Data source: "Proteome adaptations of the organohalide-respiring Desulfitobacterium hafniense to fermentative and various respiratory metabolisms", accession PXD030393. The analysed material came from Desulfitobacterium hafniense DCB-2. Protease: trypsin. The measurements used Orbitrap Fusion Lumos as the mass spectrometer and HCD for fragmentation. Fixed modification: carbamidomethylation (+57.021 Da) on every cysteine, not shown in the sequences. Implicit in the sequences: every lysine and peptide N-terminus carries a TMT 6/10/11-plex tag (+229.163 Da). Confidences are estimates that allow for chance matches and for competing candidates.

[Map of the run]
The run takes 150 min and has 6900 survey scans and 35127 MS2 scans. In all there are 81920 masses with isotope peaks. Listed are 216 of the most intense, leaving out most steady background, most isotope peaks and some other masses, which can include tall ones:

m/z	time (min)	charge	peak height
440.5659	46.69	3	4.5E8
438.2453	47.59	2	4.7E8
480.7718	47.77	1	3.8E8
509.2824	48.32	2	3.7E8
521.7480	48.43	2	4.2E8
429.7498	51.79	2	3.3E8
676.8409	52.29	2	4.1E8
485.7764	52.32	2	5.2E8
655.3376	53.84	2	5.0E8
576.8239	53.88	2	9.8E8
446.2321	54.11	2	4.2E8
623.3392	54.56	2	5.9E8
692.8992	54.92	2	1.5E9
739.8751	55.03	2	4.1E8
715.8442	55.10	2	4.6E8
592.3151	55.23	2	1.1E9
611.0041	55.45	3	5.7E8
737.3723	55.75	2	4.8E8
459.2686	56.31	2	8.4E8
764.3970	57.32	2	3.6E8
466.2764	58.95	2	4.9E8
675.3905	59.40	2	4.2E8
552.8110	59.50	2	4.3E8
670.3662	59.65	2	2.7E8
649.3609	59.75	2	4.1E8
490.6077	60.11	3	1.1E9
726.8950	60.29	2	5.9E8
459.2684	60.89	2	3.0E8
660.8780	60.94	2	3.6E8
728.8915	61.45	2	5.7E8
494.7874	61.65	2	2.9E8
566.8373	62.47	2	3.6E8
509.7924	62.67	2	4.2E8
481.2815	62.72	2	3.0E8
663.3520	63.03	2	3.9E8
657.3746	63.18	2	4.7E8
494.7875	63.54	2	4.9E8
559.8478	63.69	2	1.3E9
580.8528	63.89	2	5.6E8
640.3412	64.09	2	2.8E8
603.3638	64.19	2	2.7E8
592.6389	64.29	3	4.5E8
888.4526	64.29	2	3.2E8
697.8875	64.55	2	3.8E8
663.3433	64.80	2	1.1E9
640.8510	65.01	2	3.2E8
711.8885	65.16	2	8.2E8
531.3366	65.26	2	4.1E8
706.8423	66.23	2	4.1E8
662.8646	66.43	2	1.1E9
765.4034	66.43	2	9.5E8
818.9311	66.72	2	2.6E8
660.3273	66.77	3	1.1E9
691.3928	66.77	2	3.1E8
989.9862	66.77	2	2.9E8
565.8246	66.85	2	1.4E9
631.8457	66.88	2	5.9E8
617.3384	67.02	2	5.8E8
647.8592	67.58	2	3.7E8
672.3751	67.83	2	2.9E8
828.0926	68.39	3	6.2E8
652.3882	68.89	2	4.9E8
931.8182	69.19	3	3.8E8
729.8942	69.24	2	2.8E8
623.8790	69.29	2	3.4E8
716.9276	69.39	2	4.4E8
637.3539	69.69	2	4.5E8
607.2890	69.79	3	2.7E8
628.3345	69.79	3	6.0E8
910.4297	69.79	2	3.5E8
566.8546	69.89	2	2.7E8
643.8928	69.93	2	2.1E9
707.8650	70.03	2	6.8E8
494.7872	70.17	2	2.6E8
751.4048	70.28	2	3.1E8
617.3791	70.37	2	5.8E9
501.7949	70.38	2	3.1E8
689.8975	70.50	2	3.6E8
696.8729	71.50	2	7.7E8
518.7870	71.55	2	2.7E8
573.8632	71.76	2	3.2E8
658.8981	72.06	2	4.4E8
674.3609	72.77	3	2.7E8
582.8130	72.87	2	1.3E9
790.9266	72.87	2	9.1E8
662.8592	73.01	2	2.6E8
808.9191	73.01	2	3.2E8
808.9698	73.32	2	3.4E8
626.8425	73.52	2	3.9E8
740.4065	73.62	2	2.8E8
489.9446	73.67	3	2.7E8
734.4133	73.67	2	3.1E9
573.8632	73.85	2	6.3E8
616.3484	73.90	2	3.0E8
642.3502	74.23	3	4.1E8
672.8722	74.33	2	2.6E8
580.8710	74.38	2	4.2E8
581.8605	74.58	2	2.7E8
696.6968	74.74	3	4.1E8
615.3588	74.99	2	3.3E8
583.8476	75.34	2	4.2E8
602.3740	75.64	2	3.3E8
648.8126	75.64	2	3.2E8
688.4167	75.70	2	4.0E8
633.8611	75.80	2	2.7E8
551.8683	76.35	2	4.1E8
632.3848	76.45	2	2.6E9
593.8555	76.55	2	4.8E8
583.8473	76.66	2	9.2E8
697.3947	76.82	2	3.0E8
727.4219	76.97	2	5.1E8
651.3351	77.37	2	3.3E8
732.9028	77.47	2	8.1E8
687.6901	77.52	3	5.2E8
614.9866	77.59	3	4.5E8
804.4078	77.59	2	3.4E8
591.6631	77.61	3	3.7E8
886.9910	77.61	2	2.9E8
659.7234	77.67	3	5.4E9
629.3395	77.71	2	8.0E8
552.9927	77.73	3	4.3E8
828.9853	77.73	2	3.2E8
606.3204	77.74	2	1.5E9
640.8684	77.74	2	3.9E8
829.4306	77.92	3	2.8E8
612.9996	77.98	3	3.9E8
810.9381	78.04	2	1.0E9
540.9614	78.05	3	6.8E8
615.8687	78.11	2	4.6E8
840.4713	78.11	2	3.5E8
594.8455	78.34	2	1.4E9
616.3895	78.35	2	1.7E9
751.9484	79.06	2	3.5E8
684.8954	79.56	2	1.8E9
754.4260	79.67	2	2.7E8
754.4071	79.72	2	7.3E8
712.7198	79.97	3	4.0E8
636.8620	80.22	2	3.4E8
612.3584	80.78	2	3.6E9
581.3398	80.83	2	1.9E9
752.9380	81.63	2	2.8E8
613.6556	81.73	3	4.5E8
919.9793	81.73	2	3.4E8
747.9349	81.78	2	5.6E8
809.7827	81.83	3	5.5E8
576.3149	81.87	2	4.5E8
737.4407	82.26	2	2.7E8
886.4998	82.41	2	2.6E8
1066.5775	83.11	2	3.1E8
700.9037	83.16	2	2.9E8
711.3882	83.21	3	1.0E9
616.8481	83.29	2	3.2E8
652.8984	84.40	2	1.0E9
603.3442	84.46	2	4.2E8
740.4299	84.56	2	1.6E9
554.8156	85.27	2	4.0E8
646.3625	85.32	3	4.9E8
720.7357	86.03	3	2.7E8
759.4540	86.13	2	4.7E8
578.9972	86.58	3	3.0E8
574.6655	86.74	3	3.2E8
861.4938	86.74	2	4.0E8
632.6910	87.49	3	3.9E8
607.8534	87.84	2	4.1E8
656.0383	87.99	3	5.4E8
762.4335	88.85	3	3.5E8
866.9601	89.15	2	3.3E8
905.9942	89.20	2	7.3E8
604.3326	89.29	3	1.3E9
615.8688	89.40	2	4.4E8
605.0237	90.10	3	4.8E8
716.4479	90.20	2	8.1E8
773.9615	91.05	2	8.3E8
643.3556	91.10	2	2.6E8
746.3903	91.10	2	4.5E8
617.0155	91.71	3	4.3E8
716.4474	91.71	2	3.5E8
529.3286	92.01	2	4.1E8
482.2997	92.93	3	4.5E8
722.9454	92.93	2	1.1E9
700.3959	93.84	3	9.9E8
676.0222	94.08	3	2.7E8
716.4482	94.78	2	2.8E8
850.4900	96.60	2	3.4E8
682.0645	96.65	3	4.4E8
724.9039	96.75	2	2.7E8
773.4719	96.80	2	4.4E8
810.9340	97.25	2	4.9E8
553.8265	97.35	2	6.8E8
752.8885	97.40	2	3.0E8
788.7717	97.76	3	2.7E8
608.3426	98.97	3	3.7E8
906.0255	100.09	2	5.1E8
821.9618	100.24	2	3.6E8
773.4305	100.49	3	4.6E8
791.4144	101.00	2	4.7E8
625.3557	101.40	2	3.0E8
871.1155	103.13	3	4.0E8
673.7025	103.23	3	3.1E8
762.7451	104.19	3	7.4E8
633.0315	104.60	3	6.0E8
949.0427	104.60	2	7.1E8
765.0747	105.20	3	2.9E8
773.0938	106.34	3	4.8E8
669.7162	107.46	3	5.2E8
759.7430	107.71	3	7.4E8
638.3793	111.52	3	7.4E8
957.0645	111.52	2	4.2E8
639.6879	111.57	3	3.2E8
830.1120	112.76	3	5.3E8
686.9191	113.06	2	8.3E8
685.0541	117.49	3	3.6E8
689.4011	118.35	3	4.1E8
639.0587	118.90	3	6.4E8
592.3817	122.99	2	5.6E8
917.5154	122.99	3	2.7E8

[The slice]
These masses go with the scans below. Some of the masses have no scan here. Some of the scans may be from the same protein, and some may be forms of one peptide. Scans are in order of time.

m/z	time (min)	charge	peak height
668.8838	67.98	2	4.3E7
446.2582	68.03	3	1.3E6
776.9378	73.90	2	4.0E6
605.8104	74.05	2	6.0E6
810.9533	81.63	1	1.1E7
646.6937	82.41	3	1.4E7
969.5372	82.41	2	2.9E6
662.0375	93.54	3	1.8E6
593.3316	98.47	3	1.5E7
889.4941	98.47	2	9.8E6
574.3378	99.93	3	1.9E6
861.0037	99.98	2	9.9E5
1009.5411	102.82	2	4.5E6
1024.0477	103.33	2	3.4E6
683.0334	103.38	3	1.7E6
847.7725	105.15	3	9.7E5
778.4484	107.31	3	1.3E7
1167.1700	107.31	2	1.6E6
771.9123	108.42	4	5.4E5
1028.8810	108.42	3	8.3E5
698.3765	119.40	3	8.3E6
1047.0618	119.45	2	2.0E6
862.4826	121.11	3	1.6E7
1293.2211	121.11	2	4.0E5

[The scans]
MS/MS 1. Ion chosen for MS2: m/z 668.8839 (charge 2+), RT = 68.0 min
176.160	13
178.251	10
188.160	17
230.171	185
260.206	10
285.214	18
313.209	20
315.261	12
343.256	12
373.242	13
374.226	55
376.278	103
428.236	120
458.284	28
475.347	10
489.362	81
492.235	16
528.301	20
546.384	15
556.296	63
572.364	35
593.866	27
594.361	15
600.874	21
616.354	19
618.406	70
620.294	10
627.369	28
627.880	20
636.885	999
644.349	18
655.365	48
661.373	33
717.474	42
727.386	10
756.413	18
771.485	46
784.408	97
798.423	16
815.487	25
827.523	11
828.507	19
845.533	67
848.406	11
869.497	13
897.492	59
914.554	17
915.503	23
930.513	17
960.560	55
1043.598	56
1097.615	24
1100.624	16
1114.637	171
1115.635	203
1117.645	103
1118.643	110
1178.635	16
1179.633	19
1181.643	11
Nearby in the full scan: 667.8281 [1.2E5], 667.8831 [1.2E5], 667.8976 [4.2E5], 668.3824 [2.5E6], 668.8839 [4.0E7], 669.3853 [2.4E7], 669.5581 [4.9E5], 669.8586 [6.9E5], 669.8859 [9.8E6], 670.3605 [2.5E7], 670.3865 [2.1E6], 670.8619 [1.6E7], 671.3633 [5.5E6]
Sequence: M[Oxidation]DQVELK (probable)
Source protein: DUF4446 domain-containing protein (Dhaf_4951, B8G0K7)
Peak identities:
176.160	13	?
178.251	10	?
188.160	17	?
230.171	185	cleaved tag
260.206	10	?
285.214	18	?
313.209	20	?
315.261	12	?
343.256	12	?
373.242	13	?
374.226	55	?
376.278	103	y1
428.236	120	b2-CH4SO
458.284	28	?
475.347	10	?
489.362	81	y2
492.235	16	b2
528.301	20	?
546.384	15	?
556.296	63	b3-CH4SO
572.364	35	?
593.866	27	?
594.361	15	?
600.874	21	?
616.354	19	?
618.406	70	y3
620.294	10	b3
627.369	28	?
627.880	20	?
636.885	999	p-CH4SO++
644.349	18	?
655.365	48	b4-CH4SO
661.373	33	?
717.474	42	y4
727.386	10	?
756.413	18	?
771.485	46	?
784.408	97	b5-CH4SO
798.423	16	?
815.487	25	?
827.523	11	y5-H2O
828.507	19	y5-NH3
845.533	67	y5
848.406	11	b5
869.497	13	?
897.492	59	b6-CH4SO
914.554	17	?
915.503	23	?
930.513	17	?
960.560	55	y6
1043.598	56	?
1097.615	24	?
1100.624	16	?
1114.637	171	?
1115.635	203	?
1117.645	103	?
1118.643	110	?
1178.635	16	?
1179.633	19	?
1181.643	11	?

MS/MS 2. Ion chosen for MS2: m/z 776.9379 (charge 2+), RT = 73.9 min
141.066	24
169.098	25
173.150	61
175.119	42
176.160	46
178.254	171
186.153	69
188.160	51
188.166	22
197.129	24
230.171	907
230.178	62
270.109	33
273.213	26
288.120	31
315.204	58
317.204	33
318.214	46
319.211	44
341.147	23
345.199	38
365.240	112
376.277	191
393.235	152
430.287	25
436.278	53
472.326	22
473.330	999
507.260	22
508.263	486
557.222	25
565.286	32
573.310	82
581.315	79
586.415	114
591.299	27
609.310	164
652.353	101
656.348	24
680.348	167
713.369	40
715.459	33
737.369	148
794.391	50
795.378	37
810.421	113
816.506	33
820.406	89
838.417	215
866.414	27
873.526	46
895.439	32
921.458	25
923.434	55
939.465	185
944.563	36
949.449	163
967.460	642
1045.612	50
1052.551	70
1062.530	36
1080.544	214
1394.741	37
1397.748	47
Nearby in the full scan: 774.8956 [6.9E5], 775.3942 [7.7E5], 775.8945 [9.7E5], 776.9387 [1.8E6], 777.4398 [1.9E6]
Sequence: YDTAGTEIPK (confident)
Source protein: Transcriptional regulator, AraC family (Dhaf_0011, B8FXX5)
Peak identities:
141.066	24	?
169.098	25	?
173.150	61	?
175.119	42	?
176.160	46	?
178.254	171	?
186.153	69	?
188.160	51	?
188.166	22	?
197.129	24	?
230.171	907	cleaved tag
230.178	62	?
270.109	33	int. DTA-H2O
273.213	26	?
288.120	31	int. DTA
315.204	58	?
317.204	33	?
318.214	46	?
319.211	44	?
341.147	23	?
345.199	38	?
365.240	112	a1
376.277	191	y1
393.235	152	b1
430.287	25	?
436.278	53	?
472.326	22	?
473.330	999	y2
507.260	22	?
508.263	486	b2
557.222	25	?
565.286	32	?
573.310	82	?
581.315	79	a3
586.415	114	y3
591.299	27	b3-H2O
609.310	164	b3
652.353	101	a4
656.348	24	?
680.348	167	b4
713.369	40	?
715.459	33	y4
737.369	148	b5
794.391	50	?
795.378	37	?
810.421	113	a6
816.506	33	y5
820.406	89	b6-H2O
838.417	215	b6
866.414	27	?
873.526	46	y6
895.439	32	?
921.458	25	?
923.434	55	?
939.465	185	a7
944.563	36	y7
949.449	163	b7-H2O
967.460	642	b7
1045.612	50	y8
1052.551	70	a8
1062.530	36	b8-H2O
1080.544	214	b8
1394.741	37	?
1397.748	47	?

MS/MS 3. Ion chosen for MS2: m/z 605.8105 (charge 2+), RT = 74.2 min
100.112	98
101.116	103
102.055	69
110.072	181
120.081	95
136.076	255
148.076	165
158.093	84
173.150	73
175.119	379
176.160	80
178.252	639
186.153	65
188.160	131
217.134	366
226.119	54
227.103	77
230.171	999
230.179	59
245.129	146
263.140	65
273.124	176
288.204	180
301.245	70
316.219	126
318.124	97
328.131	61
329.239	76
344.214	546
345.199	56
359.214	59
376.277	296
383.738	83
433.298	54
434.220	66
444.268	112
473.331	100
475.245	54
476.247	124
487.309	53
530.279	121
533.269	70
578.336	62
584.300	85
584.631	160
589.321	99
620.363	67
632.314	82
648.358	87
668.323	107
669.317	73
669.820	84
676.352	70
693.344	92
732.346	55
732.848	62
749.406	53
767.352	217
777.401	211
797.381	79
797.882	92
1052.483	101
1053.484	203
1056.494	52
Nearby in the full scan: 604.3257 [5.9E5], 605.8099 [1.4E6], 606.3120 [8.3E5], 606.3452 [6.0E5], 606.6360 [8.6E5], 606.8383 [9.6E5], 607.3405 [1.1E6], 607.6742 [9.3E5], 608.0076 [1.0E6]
Sequence: VDGFEVCR (probable)
Source protein: Stage 0 sporulation protein A homolog (Dhaf_2286, B8FSV6)
Peak identities:
100.112	98	?
101.116	103	?
102.055	69	immonium E
110.072	181	?
120.081	95	immonium F
136.076	255	?
148.076	165	?
158.093	84	y1-NH3
173.150	73	?
175.119	379	y1
176.160	80	?
178.252	639	?
186.153	65	?
188.160	131	?
217.134	366	?
226.119	54	?
227.103	77	?
230.171	999	cleaved tag
230.179	59	?
245.129	146	?
263.140	65	?
273.124	176	?
288.204	180	?
301.245	70	a1
316.219	126	?
318.124	97	y2-NH3
328.131	61	?
329.239	76	b1
344.214	546	?
345.199	56	?
359.214	59	?
376.277	296	?
383.738	83	?
433.298	54	?
434.220	66	y3
444.268	112	b2
473.331	100	?
475.245	54	?
476.247	124	?
487.309	53	?
530.279	121	?
533.269	70	?
578.336	62	?
584.300	85	?
584.631	160	?
589.321	99	?
620.363	67	a4
632.314	82	?
648.358	87	b4
668.323	107	?
669.317	73	?
669.820	84	?
676.352	70	?
693.344	92	?
732.346	55	?
732.848	62	?
749.406	53	a5
767.352	217	y6
777.401	211	b5
797.381	79	?
797.882	92	?
1052.483	101	?
1053.484	203	?
1056.494	52	?

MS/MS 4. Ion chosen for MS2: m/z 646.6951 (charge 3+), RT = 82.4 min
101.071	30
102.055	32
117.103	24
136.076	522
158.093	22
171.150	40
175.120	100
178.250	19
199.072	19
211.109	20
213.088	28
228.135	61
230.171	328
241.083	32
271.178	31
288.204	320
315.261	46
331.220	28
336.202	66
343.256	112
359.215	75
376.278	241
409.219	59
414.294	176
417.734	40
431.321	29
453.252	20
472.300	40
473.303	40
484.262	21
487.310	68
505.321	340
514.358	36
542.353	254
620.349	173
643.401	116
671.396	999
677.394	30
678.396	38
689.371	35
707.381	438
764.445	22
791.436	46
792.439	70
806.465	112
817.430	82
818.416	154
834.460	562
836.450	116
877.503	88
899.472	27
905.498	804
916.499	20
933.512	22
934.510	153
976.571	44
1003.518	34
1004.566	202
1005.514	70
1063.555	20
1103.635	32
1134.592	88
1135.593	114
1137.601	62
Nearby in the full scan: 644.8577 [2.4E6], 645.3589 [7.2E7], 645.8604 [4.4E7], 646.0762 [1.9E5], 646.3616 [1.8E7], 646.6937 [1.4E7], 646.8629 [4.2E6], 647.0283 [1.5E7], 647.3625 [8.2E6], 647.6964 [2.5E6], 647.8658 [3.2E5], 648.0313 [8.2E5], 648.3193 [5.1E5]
Sequence: LAQEYAVVQSDEK (confident)
Source protein: ATP-dependent endonuclease of the OLD family-like protein (Dhaf_4449, B8FVQ2)
Peak identities:
101.071	30	immonium Q
102.055	32	immonium E
117.103	24	?
136.076	522	immonium Y
158.093	22	?
171.150	40	?
175.120	100	?
178.250	19	?
199.072	19	?
211.109	20	?
213.088	28	?
228.135	61	int. VQ
230.171	328	cleaved tag
241.083	32	?
271.178	31	?
288.204	320	?
315.261	46	a1
331.220	28	?
336.202	66	?
343.256	112	b1
359.215	75	?
376.278	241	y1
409.219	59	y5-H2O++
414.294	176	b2
417.734	40	?
431.321	29	?
453.252	20	?
472.300	40	?
473.303	40	?
484.262	21	?
487.310	68	y2-H2O
505.321	340	y2
514.358	36	a3
542.353	254	b3
620.349	173	y3
643.401	116	a4
671.396	999	b4
677.394	30	?
678.396	38	?
689.371	35	y4-H2O
707.381	438	y4
764.445	22	?
791.436	46	?
792.439	70	?
806.465	112	a5
817.430	82	b5-NH3
818.416	154	y5-NH3
834.460	562	b5
836.450	116	?
877.503	88	a6
899.472	27	?
905.498	804	b6
916.499	20	y6-H2O
933.512	22	?
934.510	153	y6
976.571	44	a7
1003.518	34	?
1004.566	202	b7
1005.514	70	?
1063.555	20	?
1103.635	32	b8
1134.592	88	?
1135.593	114	?
1137.601	62	?

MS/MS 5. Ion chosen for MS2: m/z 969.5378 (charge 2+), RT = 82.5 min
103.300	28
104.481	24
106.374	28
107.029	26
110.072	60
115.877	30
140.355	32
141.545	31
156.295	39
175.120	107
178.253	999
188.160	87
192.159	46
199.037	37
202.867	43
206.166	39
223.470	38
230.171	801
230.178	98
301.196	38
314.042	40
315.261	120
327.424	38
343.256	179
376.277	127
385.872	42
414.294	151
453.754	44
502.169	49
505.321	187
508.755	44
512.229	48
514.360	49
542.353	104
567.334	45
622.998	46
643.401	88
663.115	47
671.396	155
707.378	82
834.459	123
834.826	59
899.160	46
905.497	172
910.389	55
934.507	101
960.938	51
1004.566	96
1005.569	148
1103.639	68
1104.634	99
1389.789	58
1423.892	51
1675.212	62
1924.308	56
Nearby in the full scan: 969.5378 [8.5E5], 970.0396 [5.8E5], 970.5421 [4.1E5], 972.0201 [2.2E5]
Same neutral mass as scan 4, in a different charge state and at about the same time. The peaks in common include that scan's b5, b6, b7, b8, y1, y2, y4 and y6.
Sequence: LAQEYAVVQSDEK (confident)
Source protein: ATP-dependent endonuclease of the OLD family-like protein (Dhaf_4449, B8FVQ2)
Peak identities:
103.300	28	?
104.481	24	?
106.374	28	?
107.029	26	?
110.072	60	?
115.877	30	?
140.355	32	?
141.545	31	?
156.295	39	?
175.120	107	?
178.253	999	?
188.160	87	?
192.159	46	?
199.037	37	?
202.867	43	?
206.166	39	?
223.470	38	?
230.171	801	cleaved tag
230.178	98	?
301.196	38	?
314.042	40	?
315.261	120	a1
327.424	38	?
343.256	179	b1
376.277	127	y1
385.872	42	?
414.294	151	b2
453.754	44	?
502.169	49	?
505.321	187	y2
508.755	44	?
512.229	48	?
514.360	49	a3
542.353	104	b3
567.334	45	?
622.998	46	?
643.401	88	a4
663.115	47	?
671.396	155	b4
707.378	82	y4
834.459	123	b5
834.826	59	?
899.160	46	?
905.497	172	b6
910.389	55	?
934.507	101	y6
960.938	51	?
1004.566	96	b7
1005.569	148	?
1103.639	68	b8
1104.634	99	?
1389.789	58	?
1423.892	51	?
1675.212	62	?
1924.308	56	?

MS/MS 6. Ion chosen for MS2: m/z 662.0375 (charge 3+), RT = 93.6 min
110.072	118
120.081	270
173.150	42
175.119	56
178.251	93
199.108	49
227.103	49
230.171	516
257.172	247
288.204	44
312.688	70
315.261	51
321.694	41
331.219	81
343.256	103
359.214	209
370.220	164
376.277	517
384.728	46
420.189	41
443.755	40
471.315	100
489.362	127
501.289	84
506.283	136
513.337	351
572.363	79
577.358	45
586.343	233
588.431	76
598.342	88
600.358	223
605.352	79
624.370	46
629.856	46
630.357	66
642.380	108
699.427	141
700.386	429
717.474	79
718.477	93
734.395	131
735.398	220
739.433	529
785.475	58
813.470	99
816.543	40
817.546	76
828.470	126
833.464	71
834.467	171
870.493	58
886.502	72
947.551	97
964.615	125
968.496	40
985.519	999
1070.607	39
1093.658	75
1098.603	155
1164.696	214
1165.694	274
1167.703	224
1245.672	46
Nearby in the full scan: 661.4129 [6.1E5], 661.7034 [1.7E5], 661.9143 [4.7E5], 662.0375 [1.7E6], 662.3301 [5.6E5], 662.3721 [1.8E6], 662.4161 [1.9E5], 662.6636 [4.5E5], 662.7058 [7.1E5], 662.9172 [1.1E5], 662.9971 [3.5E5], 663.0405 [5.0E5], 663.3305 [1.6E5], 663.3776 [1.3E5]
Sequence: LQDNIGDIFPEHK (confident)
Source protein: ATP-dependent endonuclease of the OLD family-like protein (Dhaf_4449, B8FVQ2)
Peak identities:
110.072	118	immonium H
120.081	270	immonium F
173.150	42	?
175.119	56	?
178.251	93	?
199.108	49	int. PE-CO
227.103	49	int. PE
230.171	516	cleaved tag
257.172	247	y2++
288.204	44	?
312.688	70	y3-H2O++
315.261	51	a1
321.694	41	y3++
331.219	81	?
343.256	103	b1
359.214	209	?
370.220	164	y4++
376.277	517	y1
384.728	46	?
420.189	41	?
443.755	40	y5++
471.315	100	b2
489.362	127	?
501.289	84	?
506.283	136	?
513.337	351	y2
572.363	79	?
577.358	45	?
586.343	233	b3
588.431	76	?
598.342	88	?
600.358	223	?
605.352	79	?
624.370	46	y3-H2O
629.856	46	?
630.357	66	?
642.380	108	y3
699.427	141	?
700.386	429	b4
717.474	79	?
718.477	93	?
734.395	131	?
735.398	220	?
739.433	529	y4
785.475	58	a5
813.470	99	b5
816.543	40	?
817.546	76	?
828.470	126	?
833.464	71	?
834.467	171	?
870.493	58	b6
886.502	72	y5
947.551	97	?
964.615	125	?
968.496	40	b7-NH3
985.519	999	b7
1070.607	39	a8
1093.658	75	?
1098.603	155	b8
1164.696	214	?
1165.694	274	?
1167.703	224	?
1245.672	46	b9
Probably mixed in: EFVEVLK [z=2] - y2 489.362, b2 506.283, y3 588.431, b3 605.352, y4 717.474, b4 734.395, y5 816.543, b5 833.464

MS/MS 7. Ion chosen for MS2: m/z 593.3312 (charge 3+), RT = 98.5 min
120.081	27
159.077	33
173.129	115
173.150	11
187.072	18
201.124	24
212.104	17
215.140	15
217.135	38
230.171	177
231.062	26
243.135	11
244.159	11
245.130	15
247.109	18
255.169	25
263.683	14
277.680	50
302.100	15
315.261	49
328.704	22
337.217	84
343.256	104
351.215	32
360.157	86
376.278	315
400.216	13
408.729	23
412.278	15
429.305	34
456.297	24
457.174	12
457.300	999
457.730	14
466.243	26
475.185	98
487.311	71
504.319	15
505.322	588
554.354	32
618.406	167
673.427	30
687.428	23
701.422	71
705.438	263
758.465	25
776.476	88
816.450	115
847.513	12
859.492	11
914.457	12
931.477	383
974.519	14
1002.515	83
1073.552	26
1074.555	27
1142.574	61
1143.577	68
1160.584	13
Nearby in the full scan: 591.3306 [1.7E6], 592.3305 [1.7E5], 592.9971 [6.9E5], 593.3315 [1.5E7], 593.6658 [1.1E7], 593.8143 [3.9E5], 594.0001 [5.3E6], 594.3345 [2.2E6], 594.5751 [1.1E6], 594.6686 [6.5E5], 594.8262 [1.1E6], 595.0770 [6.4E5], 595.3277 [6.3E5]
Sequence: INPFDDAASLEK (confident)
Source protein: ATP-dependent endonuclease of the OLD family-like protein (Dhaf_4449, B8FVQ2)
Peak identities:
120.081	27	immonium F
159.077	33	int. AS
173.129	115	int. SL-CO
173.150	11	?
187.072	18	int. DA
201.124	24	int. SL
212.104	17	int. NP
215.140	15	int. LE-CO
217.135	38	int. PF-CO
230.171	177	cleaved tag
231.062	26	int. DD
243.135	11	int. LE
244.159	11	y2-H2O++
245.130	15	int. PF
247.109	18	?
255.169	25	?
263.683	14	?
277.680	50	?
302.100	15	int. DDA
315.261	49	a1
328.704	22	?
337.217	84	?
343.256	104	b1
351.215	32	?
360.157	86	int. PFD
376.278	315	y1
400.216	13	?
408.729	23	?
412.278	15	?
429.305	34	a2
456.297	24	?
457.174	12	?
457.300	999	b2
457.730	14	?
466.243	26	?
475.185	98	int. PFDD
487.311	71	y2-H2O
504.319	15	?
505.322	588	y2
554.354	32	b3
618.406	167	y3
673.427	30	a4
687.428	23	y4-H2O
701.422	71	b4
705.438	263	y4
758.465	25	y5-H2O
776.476	88	y5
816.450	115	b5
847.513	12	y6
859.492	11	?
914.457	12	b6-NH3
931.477	383	b6
974.519	14	a7
1002.515	83	b7
1073.552	26	b8
1074.555	27	b8 M+1
1142.574	61	b9-H2O
1143.577	68	b9-H2O M+1
1160.584	13	b9

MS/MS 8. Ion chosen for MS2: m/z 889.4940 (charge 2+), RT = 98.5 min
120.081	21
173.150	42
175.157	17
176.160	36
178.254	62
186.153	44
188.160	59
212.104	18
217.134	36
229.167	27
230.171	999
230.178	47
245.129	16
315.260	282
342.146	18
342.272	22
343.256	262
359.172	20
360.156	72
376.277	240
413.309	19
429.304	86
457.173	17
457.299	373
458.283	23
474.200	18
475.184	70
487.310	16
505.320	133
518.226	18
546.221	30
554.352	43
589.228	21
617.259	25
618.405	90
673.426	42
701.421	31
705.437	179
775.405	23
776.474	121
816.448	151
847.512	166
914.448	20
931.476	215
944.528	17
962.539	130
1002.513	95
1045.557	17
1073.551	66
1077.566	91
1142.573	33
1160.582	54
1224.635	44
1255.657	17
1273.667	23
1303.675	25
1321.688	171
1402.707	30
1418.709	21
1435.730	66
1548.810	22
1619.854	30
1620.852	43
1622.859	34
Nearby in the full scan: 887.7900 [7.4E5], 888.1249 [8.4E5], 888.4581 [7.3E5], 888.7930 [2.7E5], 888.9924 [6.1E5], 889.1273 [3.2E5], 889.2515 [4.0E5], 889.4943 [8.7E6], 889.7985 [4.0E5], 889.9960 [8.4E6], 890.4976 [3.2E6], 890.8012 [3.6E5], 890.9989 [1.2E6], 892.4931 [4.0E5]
Same neutral mass as scan 7, at another charge and at about the same time. Shared peaks include that scan's b8, b9, y1, y2, y3, y4, y5 and y6.
Sequence: INPFDDAASLEK (confident)
Source protein: ATP-dependent endonuclease of the OLD family-like protein (Dhaf_4449, B8FVQ2)
Peak identities:
120.081	21	immonium F
173.150	42	?
175.157	17	?
176.160	36	?
178.254	62	?
186.153	44	?
188.160	59	?
212.104	18	int. NP
217.134	36	int. PF-CO
229.167	27	?
230.171	999	cleaved tag
230.178	47	?
245.129	16	int. PF
315.260	282	a1
342.146	18	?
342.272	22	?
343.256	262	b1
359.172	20	int. NPF
360.156	72	int. PFD
376.277	240	y1
413.309	19	?
429.304	86	a2
457.173	17	?
457.299	373	b2
458.283	23	?
474.200	18	int. NPFD
475.184	70	int. PFDD
487.310	16	y2-H2O
505.320	133	y2
518.226	18	?
546.221	30	int. PFDDA
554.352	43	b3
589.228	21	?
617.259	25	int. PFDDAA
618.405	90	y3
673.426	42	a4
701.421	31	b4
705.437	179	y4
775.405	23	?
776.474	121	y5
816.448	151	b5
847.512	166	y6
914.448	20	b6-NH3
931.476	215	b6
944.528	17	y7-H2O
962.539	130	y7
1002.513	95	b7
1045.557	17	a8
1073.551	66	b8
1077.566	91	y8
1142.573	33	b9-H2O
1160.582	54	b9
1224.635	44	y9
1255.657	17	b10-H2O
1273.667	23	b10
1303.675	25	y10-H2O
1321.688	171	y10
1402.707	30	b11
1418.709	21	y11-NH3
1435.730	66	y11
1548.810	22	?
1619.854	30	?
1620.852	43	?
1622.859	34	?

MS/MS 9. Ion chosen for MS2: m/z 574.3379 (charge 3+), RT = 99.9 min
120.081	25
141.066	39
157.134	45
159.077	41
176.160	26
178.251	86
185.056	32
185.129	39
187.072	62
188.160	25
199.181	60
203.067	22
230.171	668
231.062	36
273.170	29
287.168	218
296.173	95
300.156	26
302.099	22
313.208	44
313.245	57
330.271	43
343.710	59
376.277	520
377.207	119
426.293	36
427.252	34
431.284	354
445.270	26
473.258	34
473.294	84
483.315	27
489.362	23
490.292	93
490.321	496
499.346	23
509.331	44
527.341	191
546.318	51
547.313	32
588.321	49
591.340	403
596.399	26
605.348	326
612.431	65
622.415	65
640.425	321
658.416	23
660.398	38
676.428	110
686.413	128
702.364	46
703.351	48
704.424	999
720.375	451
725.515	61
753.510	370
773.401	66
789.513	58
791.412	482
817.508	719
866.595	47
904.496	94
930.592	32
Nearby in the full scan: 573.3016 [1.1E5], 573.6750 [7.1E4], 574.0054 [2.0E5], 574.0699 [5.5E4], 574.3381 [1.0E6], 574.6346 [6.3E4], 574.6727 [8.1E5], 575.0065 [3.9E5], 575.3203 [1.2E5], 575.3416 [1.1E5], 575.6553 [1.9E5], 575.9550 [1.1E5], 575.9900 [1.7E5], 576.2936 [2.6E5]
Sequence: M[Oxidation]LTLLIADDNK (confident)
Source protein: Stage 0 sporulation protein A homolog (Dhaf_2286, B8FSV6)
Peak identities:
120.081	25	?
141.066	39	?
157.134	45	int. IA-CO
159.077	41	int. AD-CO
176.160	26	?
178.251	86	?
185.056	32	?
185.129	39	int. IA
187.072	62	int. AD
188.160	25	?
199.181	60	?
203.067	22	int. DD-CO
230.171	668	cleaved tag
231.062	36	int. DD
273.170	29	?
287.168	218	?
296.173	95	?
300.156	26	int. IAD
302.099	22	int. ADD
313.208	44	?
313.245	57	?
330.271	43	?
343.710	59	?
376.277	520	y1
377.207	119	b1
426.293	36	b2-CH4SO
427.252	34	?
431.284	354	?
445.270	26	?
473.258	34	?
473.294	84	y2-NH3
483.315	27	?
489.362	23	?
490.292	93	b2
490.321	496	y2
499.346	23	?
509.331	44	?
527.341	191	b3-CH4SO
546.318	51	?
547.313	32	?
588.321	49	y3-NH3
591.340	403	b3
596.399	26	?
605.348	326	y3
612.431	65	?
622.415	65	?
640.425	321	b4-CH4SO
658.416	23	?
660.398	38	?
676.428	110	a4
686.413	128	b4-H2O
702.364	46	y4-H2O
703.351	48	y4-NH3
704.424	999	b4
720.375	451	y4
725.515	61	?
753.510	370	b5-CH4SO
773.401	66	y5-H2O
789.513	58	a5
791.412	482	y5
817.508	719	b5
866.595	47	b6-CH4SO
904.496	94	y6
930.592	32	b6

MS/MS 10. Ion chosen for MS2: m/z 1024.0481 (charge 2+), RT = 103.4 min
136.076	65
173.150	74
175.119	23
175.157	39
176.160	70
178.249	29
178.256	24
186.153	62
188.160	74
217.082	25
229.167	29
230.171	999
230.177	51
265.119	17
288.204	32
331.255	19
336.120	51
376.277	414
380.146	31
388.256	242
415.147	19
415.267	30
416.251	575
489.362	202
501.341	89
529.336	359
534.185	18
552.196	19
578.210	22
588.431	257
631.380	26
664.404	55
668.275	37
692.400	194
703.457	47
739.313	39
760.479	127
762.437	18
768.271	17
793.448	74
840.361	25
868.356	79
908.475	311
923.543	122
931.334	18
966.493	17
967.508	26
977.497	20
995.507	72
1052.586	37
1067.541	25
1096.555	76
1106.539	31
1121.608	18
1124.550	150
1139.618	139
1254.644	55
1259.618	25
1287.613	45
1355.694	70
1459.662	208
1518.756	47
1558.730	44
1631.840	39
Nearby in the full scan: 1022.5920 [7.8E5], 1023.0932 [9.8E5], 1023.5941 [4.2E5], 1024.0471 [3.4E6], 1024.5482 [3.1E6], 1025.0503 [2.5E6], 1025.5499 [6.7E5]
Sequence: WLYTDSEYGDVIK (confident)
Source protein: ATP-dependent endonuclease of the OLD family-like protein (Dhaf_4449, B8FVQ2)
Peak identities:
136.076	65	immonium Y
173.150	74	?
175.119	23	?
175.157	39	?
176.160	70	?
178.249	29	?
178.256	24	?
186.153	62	?
188.160	74	?
217.082	25	int. TD
229.167	29	?
230.171	999	cleaved tag
230.177	51	?
265.119	17	int. YT
288.204	32	?
331.255	19	?
336.120	51	int. YGD
376.277	414	y1
380.146	31	int. YTD
388.256	242	a1
415.147	19	?
415.267	30	?
416.251	575	b1
489.362	202	y2
501.341	89	a2
529.336	359	b2
534.185	18	?
552.196	19	?
578.210	22	?
588.431	257	y3
631.380	26	?
664.404	55	a3
668.275	37	?
692.400	194	b3
703.457	47	y4
739.313	39	?
760.479	127	y5
762.437	18	?
768.271	17	?
793.448	74	b4
840.361	25	?
868.356	79	?
908.475	311	b5
923.543	122	y6
931.334	18	?
966.493	17	?
967.508	26	a6
977.497	20	b6-H2O
995.507	72	b6
1052.586	37	y7
1067.541	25	?
1096.555	76	a7
1106.539	31	b7-H2O
1121.608	18	y8-H2O
1124.550	150	b7
1139.618	139	y8
1254.644	55	y9
1259.618	25	a8
1287.613	45	b8
1355.694	70	y10
1459.662	208	b10
1518.756	47	y11
1558.730	44	b11
1631.840	39	y12

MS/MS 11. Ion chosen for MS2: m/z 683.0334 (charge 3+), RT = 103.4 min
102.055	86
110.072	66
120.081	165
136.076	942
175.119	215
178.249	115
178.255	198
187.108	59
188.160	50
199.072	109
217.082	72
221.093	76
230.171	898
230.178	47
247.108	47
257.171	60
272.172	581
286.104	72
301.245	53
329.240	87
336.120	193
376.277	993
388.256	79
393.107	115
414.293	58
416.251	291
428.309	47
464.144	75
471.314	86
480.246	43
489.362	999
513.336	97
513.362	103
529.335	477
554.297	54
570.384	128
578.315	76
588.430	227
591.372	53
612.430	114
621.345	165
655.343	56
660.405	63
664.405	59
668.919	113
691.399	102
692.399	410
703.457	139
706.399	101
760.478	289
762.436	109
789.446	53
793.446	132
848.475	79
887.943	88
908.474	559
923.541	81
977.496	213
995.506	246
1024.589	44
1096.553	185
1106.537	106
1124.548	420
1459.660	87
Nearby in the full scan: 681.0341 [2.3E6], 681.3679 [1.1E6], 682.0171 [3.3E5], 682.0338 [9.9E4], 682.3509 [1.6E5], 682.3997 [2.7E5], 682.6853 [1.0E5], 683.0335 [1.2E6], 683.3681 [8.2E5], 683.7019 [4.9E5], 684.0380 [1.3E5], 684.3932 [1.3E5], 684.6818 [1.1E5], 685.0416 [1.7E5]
Same neutral mass as scan 10, at another charge and at about the same time. Shared peaks include scan 10's b7, b10, y1, y2, y3, y4, y5 and y6.
Sequence: WLYTDSEYGDVIK (confident)
Source protein: ATP-dependent endonuclease of the OLD family-like protein (Dhaf_4449, B8FVQ2)
Peak identities:
102.055	86	immonium E
110.072	66	?
120.081	165	?
136.076	942	immonium Y
175.119	215	?
178.249	115	?
178.255	198	?
187.108	59	?
188.160	50	?
199.072	109	int. TD-H2O
217.082	72	int. TD
221.093	76	int. YG
230.171	898	cleaved tag
230.178	47	?
247.108	47	?
257.171	60	?
272.172	581	?
286.104	72	?
301.245	53	?
329.240	87	?
336.120	193	int. YGD
376.277	993	y1
388.256	79	a1
393.107	115	?
414.293	58	?
416.251	291	b1
428.309	47	?
464.144	75	?
471.314	86	?
480.246	43	?
489.362	999	y2
513.336	97	?
513.362	103	?
529.335	477	b2
554.297	54	?
570.384	128	?
578.315	76	?
588.430	227	y3
591.372	53	?
612.430	114	?
621.345	165	?
655.343	56	?
660.405	63	?
664.405	59	a3
668.919	113	?
691.399	102	?
692.399	410	b3
703.457	139	y4
706.399	101	?
760.478	289	y5
762.436	109	?
789.446	53	?
793.446	132	b4
848.475	79	?
887.943	88	?
908.474	559	b5
923.541	81	y6
977.496	213	b6-H2O
995.506	246	b6
1024.589	44	?
1096.553	185	a7
1106.537	106	b7-H2O
1124.548	420	b7
1459.660	87	b10

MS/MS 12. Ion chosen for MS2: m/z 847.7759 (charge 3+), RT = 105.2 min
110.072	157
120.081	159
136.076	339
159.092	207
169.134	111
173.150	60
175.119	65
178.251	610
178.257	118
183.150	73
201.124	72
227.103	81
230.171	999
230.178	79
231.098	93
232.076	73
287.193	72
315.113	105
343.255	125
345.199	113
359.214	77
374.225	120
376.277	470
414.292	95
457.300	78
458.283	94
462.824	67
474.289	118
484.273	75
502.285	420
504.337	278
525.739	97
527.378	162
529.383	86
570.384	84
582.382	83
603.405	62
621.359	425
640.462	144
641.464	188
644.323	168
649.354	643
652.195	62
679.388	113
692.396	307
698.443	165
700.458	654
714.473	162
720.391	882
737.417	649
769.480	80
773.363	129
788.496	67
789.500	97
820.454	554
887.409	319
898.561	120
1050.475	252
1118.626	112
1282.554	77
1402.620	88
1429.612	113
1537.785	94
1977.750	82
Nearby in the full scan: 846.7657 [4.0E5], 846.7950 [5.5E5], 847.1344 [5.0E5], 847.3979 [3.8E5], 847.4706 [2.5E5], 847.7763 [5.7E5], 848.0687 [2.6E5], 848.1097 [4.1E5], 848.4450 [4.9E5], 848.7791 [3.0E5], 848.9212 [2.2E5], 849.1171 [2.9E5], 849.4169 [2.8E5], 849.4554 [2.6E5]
Sequence: GNQDENYYSEIWIPVQK (confident)
Source protein: Transcriptional regulator, AraC family (Dhaf_0011, B8FXX5)
Peak identities:
110.072	157	?
120.081	159	?
136.076	339	immonium Y
159.092	207	immonium W
169.134	111	?
173.150	60	?
175.119	65	?
178.251	610	?
178.257	118	?
183.150	73	?
201.124	72	?
227.103	81	?
230.171	999	cleaved tag
230.178	79	?
231.098	93	?
232.076	73	?
287.193	72	b1
315.113	105	?
343.255	125	?
345.199	113	?
359.214	77	?
374.225	120	?
376.277	470	y1
414.292	95	?
457.300	78	?
458.283	94	?
462.824	67	?
474.289	118	?
484.273	75	?
502.285	420	?
504.337	278	y2
525.739	97	?
527.378	162	?
529.383	86	?
570.384	84	?
582.382	83	?
603.405	62	y3
621.359	425	?
640.462	144	?
641.464	188	?
644.323	168	b4
649.354	643	?
652.195	62	?
679.388	113	?
692.396	307	?
698.443	165	?
700.458	654	y4
714.473	162	?
720.391	882	?
737.417	649	y10-H2O++
769.480	80	?
773.363	129	b5
788.496	67	?
789.500	97	?
820.454	554	?
887.409	319	b6
898.561	120	?
1050.475	252	b7
1118.626	112	?
1282.554	77	b9-H2O
1402.620	88	?
1429.612	113	b10
1537.785	94	?
1977.750	82	?

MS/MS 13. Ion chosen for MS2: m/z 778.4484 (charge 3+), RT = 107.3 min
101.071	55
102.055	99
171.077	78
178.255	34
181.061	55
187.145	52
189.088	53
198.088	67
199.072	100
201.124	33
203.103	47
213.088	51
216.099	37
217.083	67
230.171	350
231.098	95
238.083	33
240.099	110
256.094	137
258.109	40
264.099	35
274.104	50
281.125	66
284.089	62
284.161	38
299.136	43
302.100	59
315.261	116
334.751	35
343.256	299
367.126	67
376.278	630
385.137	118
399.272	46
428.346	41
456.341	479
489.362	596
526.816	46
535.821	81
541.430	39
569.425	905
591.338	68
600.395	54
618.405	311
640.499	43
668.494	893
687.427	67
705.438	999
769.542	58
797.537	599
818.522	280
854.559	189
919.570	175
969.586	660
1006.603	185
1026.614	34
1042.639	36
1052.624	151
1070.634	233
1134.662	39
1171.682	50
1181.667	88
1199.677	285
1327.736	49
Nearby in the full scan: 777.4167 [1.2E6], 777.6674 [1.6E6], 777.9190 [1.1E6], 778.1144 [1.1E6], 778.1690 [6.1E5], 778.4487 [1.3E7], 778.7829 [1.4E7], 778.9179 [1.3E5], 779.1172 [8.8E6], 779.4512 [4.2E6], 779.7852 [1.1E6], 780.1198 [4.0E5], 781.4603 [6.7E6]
Sequence: IILVEGDTEQSTLSELK (confident)
Source protein: ATP-dependent endonuclease of the OLD family-like protein (Dhaf_4449, B8FVQ2)
Peak identities:
101.071	55	immonium Q
102.055	99	immonium E
171.077	78	int. ST-H2O
178.255	34	?
181.061	55	?
187.145	52	?
189.088	53	int. ST
198.088	67	int. QS-H2O
199.072	100	int. DT-H2O
201.124	33	int. LS
203.103	47	int. TE-CO
213.088	51	int. TE-H2O
216.099	37	int. QS
217.083	67	int. DT
230.171	350	cleaved tag
231.098	95	int. TE
238.083	33	?
240.099	110	int. EQ-H2O
256.094	137	int. GDT-H2O
258.109	40	int. EQ
264.099	35	?
274.104	50	int. GDT
281.125	66	?
284.089	62	int. EGD-H2O
284.161	38	?
299.136	43	?
302.100	59	int. EGD
315.261	116	a1
334.751	35	?
343.256	299	b1
367.126	67	?
376.278	630	y1
385.137	118	?
399.272	46	?
428.346	41	a2
456.341	479	b2
489.362	596	y2
526.816	46	?
535.821	81	?
541.430	39	a3
569.425	905	b3
591.338	68	?
600.395	54	y3-H2O
618.405	311	y3
640.499	43	a4
668.494	893	b4
687.427	67	y4-H2O
705.438	999	y4
769.542	58	a5
797.537	599	b5
818.522	280	y5
854.559	189	b6
919.570	175	y6
969.586	660	b7
1006.603	185	y7
1026.614	34	?
1042.639	36	a8
1052.624	151	b8-H2O
1070.634	233	b8
1134.662	39	y8
1171.682	50	a9
1181.667	88	b9-H2O
1199.677	285	b9
1327.736	49	b10

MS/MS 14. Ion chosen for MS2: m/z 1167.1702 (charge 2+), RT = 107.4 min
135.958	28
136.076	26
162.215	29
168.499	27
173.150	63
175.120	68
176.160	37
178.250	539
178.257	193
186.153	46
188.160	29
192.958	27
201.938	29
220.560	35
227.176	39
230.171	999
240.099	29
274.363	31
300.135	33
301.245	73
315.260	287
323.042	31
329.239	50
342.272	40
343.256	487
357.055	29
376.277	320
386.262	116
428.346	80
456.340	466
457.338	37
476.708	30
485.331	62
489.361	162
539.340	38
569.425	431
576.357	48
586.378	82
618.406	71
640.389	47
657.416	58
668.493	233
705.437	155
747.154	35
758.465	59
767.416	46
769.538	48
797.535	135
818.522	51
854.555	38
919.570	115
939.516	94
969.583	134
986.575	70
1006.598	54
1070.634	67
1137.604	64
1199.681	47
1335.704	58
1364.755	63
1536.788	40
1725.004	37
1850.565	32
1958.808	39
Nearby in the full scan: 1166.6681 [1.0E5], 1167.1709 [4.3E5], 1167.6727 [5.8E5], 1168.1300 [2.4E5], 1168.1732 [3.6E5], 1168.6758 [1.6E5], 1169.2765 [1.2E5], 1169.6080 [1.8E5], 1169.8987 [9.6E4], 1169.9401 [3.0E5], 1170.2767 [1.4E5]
The same neutral mass as scan 13, in a different charge state and at about the same time. Recurring here: scan 13's b9, y1, y2, y3, y4, y5, y6 and y7.
Sequence: IILVEGDTEQSTLSELK (confident)
Source protein: ATP-dependent endonuclease of the OLD family-like protein (Dhaf_4449, B8FVQ2)
Peak identities:
135.958	28	?
136.076	26	?
162.215	29	?
168.499	27	?
173.150	63	?
175.120	68	?
176.160	37	?
178.250	539	?
178.257	193	?
186.153	46	?
188.160	29	?
192.958	27	?
201.938	29	?
220.560	35	?
227.176	39	int. IL
230.171	999	cleaved tag
240.099	29	?
274.363	31	?
300.135	33	?
301.245	73	?
315.260	287	a1
323.042	31	?
329.239	50	?
342.272	40	?
343.256	487	b1
357.055	29	?
376.277	320	y1
386.262	116	?
428.346	80	a2
456.340	466	b2
457.338	37	?
476.708	30	?
485.331	62	?
489.361	162	y2
539.340	38	?
569.425	431	b3
576.357	48	?
586.378	82	?
618.406	71	y3
640.389	47	?
657.416	58	?
668.493	233	b4
705.437	155	y4
747.154	35	?
758.465	59	?
767.416	46	?
769.538	48	a5
797.535	135	b5
818.522	51	y5
854.555	38	b6
919.570	115	y6
939.516	94	?
969.583	134	b7
986.575	70	?
1006.598	54	y7
1070.634	67	b8
1137.604	64	?
1199.681	47	b9
1335.704	58	?
1364.755	63	y10
1536.788	40	y12
1725.004	37	?
1850.565	32	?
1958.808	39	?

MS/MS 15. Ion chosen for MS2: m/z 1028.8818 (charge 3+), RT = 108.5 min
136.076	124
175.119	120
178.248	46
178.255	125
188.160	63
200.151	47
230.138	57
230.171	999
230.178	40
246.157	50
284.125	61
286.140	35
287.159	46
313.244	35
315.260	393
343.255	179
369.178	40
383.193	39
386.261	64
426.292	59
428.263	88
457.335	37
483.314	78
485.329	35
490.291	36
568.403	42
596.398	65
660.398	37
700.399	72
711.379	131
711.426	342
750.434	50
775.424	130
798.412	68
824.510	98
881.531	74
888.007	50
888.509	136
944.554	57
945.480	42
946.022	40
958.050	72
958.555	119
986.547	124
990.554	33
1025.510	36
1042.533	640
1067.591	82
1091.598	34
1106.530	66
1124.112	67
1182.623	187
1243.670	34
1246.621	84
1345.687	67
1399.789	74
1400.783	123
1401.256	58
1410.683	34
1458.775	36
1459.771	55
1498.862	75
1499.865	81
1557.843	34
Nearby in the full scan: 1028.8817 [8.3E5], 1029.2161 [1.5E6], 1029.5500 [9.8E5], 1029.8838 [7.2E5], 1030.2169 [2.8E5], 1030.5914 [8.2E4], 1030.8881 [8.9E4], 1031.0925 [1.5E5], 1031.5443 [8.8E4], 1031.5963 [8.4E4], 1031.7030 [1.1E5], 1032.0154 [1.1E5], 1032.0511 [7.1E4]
Sequence: IM[Oxidation]GLDIGADDYIVKPFSPGEVM[Oxidation]AR (probable)
Source protein: Stage 0 sporulation protein A homolog (Dhaf_2286, B8FSV6)
Peak identities:
136.076	124	immonium Y
175.119	120	y1
178.248	46	?
178.255	125	?
188.160	63	?
200.151	47	?
230.138	57	?
230.171	999	cleaved tag
230.178	40	?
246.157	50	y2
284.125	61	int. PGE
286.140	35	int. GLD
287.159	46	?
313.244	35	?
315.260	393	a1
343.255	179	b1
369.178	40	?
383.193	39	int. PGEV
386.261	64	?
426.292	59	b2-CH4SO
428.263	88	y4-CH4SO
457.335	37	?
483.314	78	b3-CH4SO
485.329	35	?
490.291	36	b2
568.403	42	?
596.398	65	b4-CH4SO
660.398	37	b4
700.399	72	?
711.379	131	y7-CH4SO
711.426	342	b5-CH4SO
750.434	50	?
775.424	130	b5
798.412	68	y8-CH4SO
824.510	98	b6-CH4SO
881.531	74	b7-CH4SO
888.007	50	?
888.509	136	b6
944.554	57	?
945.480	42	y9-CH4SO
946.022	40	?
958.050	72	?
958.555	119	?
986.547	124	?
990.554	33	?
1025.510	36	?
1042.533	640	y10-CH4SO
1067.591	82	b9-CH4SO
1091.598	34	?
1106.530	66	y10
1124.112	67	?
1182.623	187	b10-CH4SO
1243.670	34	?
1246.621	84	b10
1345.687	67	b11-CH4SO
1399.789	74	y11-CH4SO
1400.783	123	y11-CH4SO M+1
1401.256	58	?
1410.683	34	?
1458.775	36	b12-CH4SO
1459.771	55	b12-CH4SO M+1
1498.862	75	y12-CH4SO
1499.865	81	y12-CH4SO M+1
1557.843	34	b13-CH4SO

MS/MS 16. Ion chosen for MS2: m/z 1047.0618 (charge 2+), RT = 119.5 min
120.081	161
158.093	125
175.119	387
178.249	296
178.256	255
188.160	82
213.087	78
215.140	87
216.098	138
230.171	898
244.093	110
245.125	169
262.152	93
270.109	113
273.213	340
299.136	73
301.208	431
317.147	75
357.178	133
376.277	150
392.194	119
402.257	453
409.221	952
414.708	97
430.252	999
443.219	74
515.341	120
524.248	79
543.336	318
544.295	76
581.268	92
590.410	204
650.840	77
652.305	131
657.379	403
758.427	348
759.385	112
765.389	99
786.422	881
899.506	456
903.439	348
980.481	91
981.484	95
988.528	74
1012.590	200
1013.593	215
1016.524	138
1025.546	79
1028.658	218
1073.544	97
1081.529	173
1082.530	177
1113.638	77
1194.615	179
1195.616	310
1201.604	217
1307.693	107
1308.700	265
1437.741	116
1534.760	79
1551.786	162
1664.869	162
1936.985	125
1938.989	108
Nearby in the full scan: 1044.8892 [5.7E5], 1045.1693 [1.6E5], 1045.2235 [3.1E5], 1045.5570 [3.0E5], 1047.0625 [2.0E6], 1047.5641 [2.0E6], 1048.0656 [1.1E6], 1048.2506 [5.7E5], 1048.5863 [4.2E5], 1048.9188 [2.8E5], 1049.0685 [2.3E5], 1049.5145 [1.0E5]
Sequence: AELNEILTNTLAGDFSR (confident)
Source protein: ATP-dependent endonuclease of the OLD family-like protein (Dhaf_4449, B8FVQ2)
Peak identities:
120.081	161	immonium F
158.093	125	y1-NH3
175.119	387	y1
178.249	296	?
178.256	255	?
188.160	82	?
213.087	78	?
215.140	87	int. LT
216.098	138	int. TN
230.171	898	cleaved tag
244.093	110	int. NE
245.125	169	y2-NH3
262.152	93	y2
270.109	113	?
273.213	340	a1
299.136	73	int. TNT-H2O
301.208	431	b1
317.147	75	int. TNT
357.178	133	int. ELN
376.277	150	?
392.194	119	y3-NH3
402.257	453	a2
409.221	952	y3
414.708	97	?
430.252	999	b2
443.219	74	?
515.341	120	a3
524.248	79	y4
543.336	318	b3
544.295	76	?
581.268	92	y5
590.410	204	?
650.840	77	?
652.305	131	y6
657.379	403	b4
758.427	348	a5
759.385	112	?
765.389	99	y7
786.422	881	b5
899.506	456	b6
903.439	348	?
980.481	91	y9
981.484	95	y9 M+1
988.528	74	?
1012.590	200	b7
1013.593	215	b7 M+1
1016.524	138	?
1025.546	79	?
1028.658	218	?
1073.544	97	?
1081.529	173	y10
1082.530	177	y10 M+1
1113.638	77	b8
1194.615	179	y11
1195.616	310	?
1201.604	217	?
1307.693	107	y12
1308.700	265	?
1437.741	116	?
1534.760	79	?
1551.786	162	?
1664.869	162	?
1936.985	125	?
1938.989	108	?

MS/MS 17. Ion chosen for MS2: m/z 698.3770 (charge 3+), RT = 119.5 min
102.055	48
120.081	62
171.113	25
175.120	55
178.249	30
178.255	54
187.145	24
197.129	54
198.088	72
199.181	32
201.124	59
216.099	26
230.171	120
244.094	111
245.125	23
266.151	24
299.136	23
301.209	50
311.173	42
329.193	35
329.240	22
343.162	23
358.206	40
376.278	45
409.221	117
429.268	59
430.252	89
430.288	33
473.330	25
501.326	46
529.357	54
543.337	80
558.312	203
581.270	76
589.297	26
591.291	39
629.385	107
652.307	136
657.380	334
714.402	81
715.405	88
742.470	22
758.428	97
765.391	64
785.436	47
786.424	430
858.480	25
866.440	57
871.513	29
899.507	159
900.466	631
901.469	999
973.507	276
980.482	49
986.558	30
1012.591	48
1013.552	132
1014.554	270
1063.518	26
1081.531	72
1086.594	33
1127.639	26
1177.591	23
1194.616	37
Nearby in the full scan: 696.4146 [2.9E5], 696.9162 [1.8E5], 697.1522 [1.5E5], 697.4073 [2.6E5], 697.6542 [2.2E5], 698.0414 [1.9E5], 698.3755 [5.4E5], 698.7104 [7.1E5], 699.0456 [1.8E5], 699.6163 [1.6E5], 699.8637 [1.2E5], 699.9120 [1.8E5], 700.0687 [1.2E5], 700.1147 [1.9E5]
Same neutral mass as scan 16, at another charge and at about the same time. Shared peaks include that scan's y1, y3, y5, y6, y7, y9, y10 and y11.
Sequence: AELNEILTNTLAGDFSR (confident)
Source protein: ATP-dependent endonuclease of the OLD family-like protein (Dhaf_4449, B8FVQ2)
Peak identities:
102.055	48	immonium E
120.081	62	immonium F
171.113	25	?
175.120	55	y1
178.249	30	?
178.255	54	?
187.145	24	?
197.129	54	?
198.088	72	?
199.181	32	?
201.124	59	?
216.099	26	?
230.171	120	cleaved tag
244.094	111	int. AGD
245.125	23	y2-NH3
266.151	24	?
299.136	23	?
301.209	50	b1
311.173	42	?
329.193	35	?
329.240	22	?
343.162	23	?
358.206	40	?
376.278	45	?
409.221	117	y3
429.268	59	?
430.252	89	b2
430.288	33	?
473.330	25	?
501.326	46	?
529.357	54	?
543.337	80	b3
558.312	203	?
581.270	76	y5
589.297	26	y11-NH3++
591.291	39	?
629.385	107	a4
652.307	136	y6
657.380	334	b4
714.402	81	?
715.405	88	?
742.470	22	?
758.428	97	a5
765.391	64	y7
785.436	47	?
786.424	430	b5
858.480	25	?
866.440	57	y8
871.513	29	a6
899.507	159	b6
900.466	631	?
901.469	999	?
973.507	276	?
980.482	49	y9
986.558	30	?
1012.591	48	b7
1013.552	132	?
1014.554	270	?
1063.518	26	y10-H2O
1081.531	72	y10
1086.594	33	?
1127.639	26	?
1177.591	23	y11-NH3
1194.616	37	y11

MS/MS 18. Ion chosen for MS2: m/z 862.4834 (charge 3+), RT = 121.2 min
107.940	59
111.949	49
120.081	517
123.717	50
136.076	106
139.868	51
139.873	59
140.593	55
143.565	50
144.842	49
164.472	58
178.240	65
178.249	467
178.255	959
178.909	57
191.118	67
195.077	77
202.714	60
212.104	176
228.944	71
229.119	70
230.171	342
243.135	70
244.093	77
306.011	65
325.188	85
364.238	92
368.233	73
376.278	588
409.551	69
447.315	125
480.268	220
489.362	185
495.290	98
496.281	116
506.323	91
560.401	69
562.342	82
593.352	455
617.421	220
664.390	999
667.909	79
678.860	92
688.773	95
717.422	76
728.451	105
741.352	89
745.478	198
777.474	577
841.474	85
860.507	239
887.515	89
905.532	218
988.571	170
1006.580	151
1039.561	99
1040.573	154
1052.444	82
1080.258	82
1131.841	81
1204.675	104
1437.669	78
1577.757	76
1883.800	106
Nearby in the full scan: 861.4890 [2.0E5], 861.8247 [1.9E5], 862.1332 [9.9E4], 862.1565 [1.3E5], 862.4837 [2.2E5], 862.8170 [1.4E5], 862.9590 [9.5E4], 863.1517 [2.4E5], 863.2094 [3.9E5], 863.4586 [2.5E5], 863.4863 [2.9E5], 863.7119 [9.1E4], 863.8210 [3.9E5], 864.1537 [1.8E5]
Sequence: SYLALQTFLDGSSLDQQLK (confident)
Source protein: DUF4446 domain-containing protein (Dhaf_4951, B8G0K7)
Peak identities:
107.940	59	?
111.949	49	?
120.081	517	immonium F
123.717	50	?
136.076	106	immonium Y
139.868	51	?
139.873	59	?
140.593	55	?
143.565	50	?
144.842	49	?
164.472	58	?
178.240	65	?
178.249	467	?
178.255	959	?
178.909	57	?
191.118	67	?
195.077	77	?
202.714	60	?
212.104	176	?
228.944	71	?
229.119	70	int. LD
230.171	342	cleaved tag
243.135	70	?
244.093	77	int. DQ
306.011	65	?
325.188	85	?
364.238	92	?
368.233	73	?
376.278	588	y1
409.551	69	?
447.315	125	?
480.268	220	b2
489.362	185	y2
495.290	98	?
496.281	116	?
506.323	91	?
560.401	69	?
562.342	82	?
593.352	455	b3
617.421	220	y3
664.390	999	b4
667.909	79	?
678.860	92	?
688.773	95	?
717.422	76	?
728.451	105	y4-NH3
741.352	89	?
745.478	198	y4
777.474	577	b5
841.474	85	?
860.507	239	y5
887.515	89	b6-H2O
905.532	218	b6
988.571	170	b7-H2O
1006.580	151	b7
1039.561	99	?
1040.573	154	?
1052.444	82	?
1080.258	82	?
1131.841	81	?
1204.675	104	y9
1437.669	78	?
1577.757	76	?
1883.800	106	?

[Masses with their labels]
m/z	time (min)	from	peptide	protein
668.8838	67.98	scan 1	M[Oxidation]DQVELK	DUF4446 domain-containing protein (B8G0K7)
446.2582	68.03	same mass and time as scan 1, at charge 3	M[Oxidation]DQVELK	DUF4446 domain-containing protein (B8G0K7)
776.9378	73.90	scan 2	YDTAGTEIPK	Transcriptional regulator, AraC family (B8FXX5)
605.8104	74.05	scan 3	VDGFEVCR	Stage 0 sporulation protein A homolog (B8FSV6)
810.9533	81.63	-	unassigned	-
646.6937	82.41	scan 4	LAQEYAVVQSDEK	ATP-dependent endonuclease of the OLD family-like protein (B8FVQ2)
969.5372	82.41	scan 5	LAQEYAVVQSDEK	ATP-dependent endonuclease of the OLD family-like protein (B8FVQ2)
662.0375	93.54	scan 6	LQDNIGDIFPEHK	ATP-dependent endonuclease of the OLD family-like protein (B8FVQ2)
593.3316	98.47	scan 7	INPFDDAASLEK	ATP-dependent endonuclease of the OLD family-like protein (B8FVQ2)
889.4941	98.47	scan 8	INPFDDAASLEK	ATP-dependent endonuclease of the OLD family-like protein (B8FVQ2)
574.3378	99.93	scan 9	M[Oxidation]LTLLIADDNK	Stage 0 sporulation protein A homolog (B8FSV6)
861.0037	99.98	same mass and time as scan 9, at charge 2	M[Oxidation]LTLLIADDNK	Stage 0 sporulation protein A homolog (B8FSV6)
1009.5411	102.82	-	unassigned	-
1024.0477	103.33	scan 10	WLYTDSEYGDVIK	ATP-dependent endonuclease of the OLD family-like protein (B8FVQ2)
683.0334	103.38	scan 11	WLYTDSEYGDVIK	ATP-dependent endonuclease of the OLD family-like protein (B8FVQ2)
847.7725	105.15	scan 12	GNQDENYYSEIWIPVQK	Transcriptional regulator, AraC family (B8FXX5)
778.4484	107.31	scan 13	IILVEGDTEQSTLSELK	ATP-dependent endonuclease of the OLD family-like protein (B8FVQ2)
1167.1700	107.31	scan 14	IILVEGDTEQSTLSELK	ATP-dependent endonuclease of the OLD family-like protein (B8FVQ2)
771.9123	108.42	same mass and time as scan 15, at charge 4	IM[Oxidation]GLDIGADDYIVKPFSPGEVM[Oxidation]AR	Stage 0 sporulation protein A homolog (B8FSV6)
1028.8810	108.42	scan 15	IM[Oxidation]GLDIGADDYIVKPFSPGEVM[Oxidation]AR	Stage 0 sporulation protein A homolog (B8FSV6)
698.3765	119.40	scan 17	AELNEILTNTLAGDFSR	ATP-dependent endonuclease of the OLD family-like protein (B8FVQ2)
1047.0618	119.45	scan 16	AELNEILTNTLAGDFSR	ATP-dependent endonuclease of the OLD family-like protein (B8FVQ2)
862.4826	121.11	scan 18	SYLALQTFLDGSSLDQQLK	DUF4446 domain-containing protein (B8G0K7)
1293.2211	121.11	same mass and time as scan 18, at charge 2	SYLALQTFLDGSSLDQQLK	DUF4446 domain-containing protein (B8G0K7)

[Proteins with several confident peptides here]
- Scans 1 and 18: 2 peptides of DUF4446 domain-containing protein (Dhaf_4951, B8G0K7). These scans cover residues 41-59 and 79-85 of its 166 residues.
- Scans 2 and 12: 2 peptides of Transcriptional regulator, AraC family (Dhaf_0011, B8FXX5). These scans cover residues 149-158 and 268-284 of its 285 residues.
- Scans 3, 9 and 15: 3 peptides of Stage 0 sporulation protein A homolog (Dhaf_2286, B8FSV6). These scans cover residues 1-11, 58-65 and 88-111 of its 231 residues.
- Scans 4, 5, 6, 7, 8, 10, 11, 13, 14, 16 and 17: 6 peptides of ATP-dependent endonuclease of the OLD family-like protein (Dhaf_4449, B8FVQ2). These scans cover residues 89-101, 147-158, 208-220, 393-409, 518-534 and 545-557 of its 564 residues.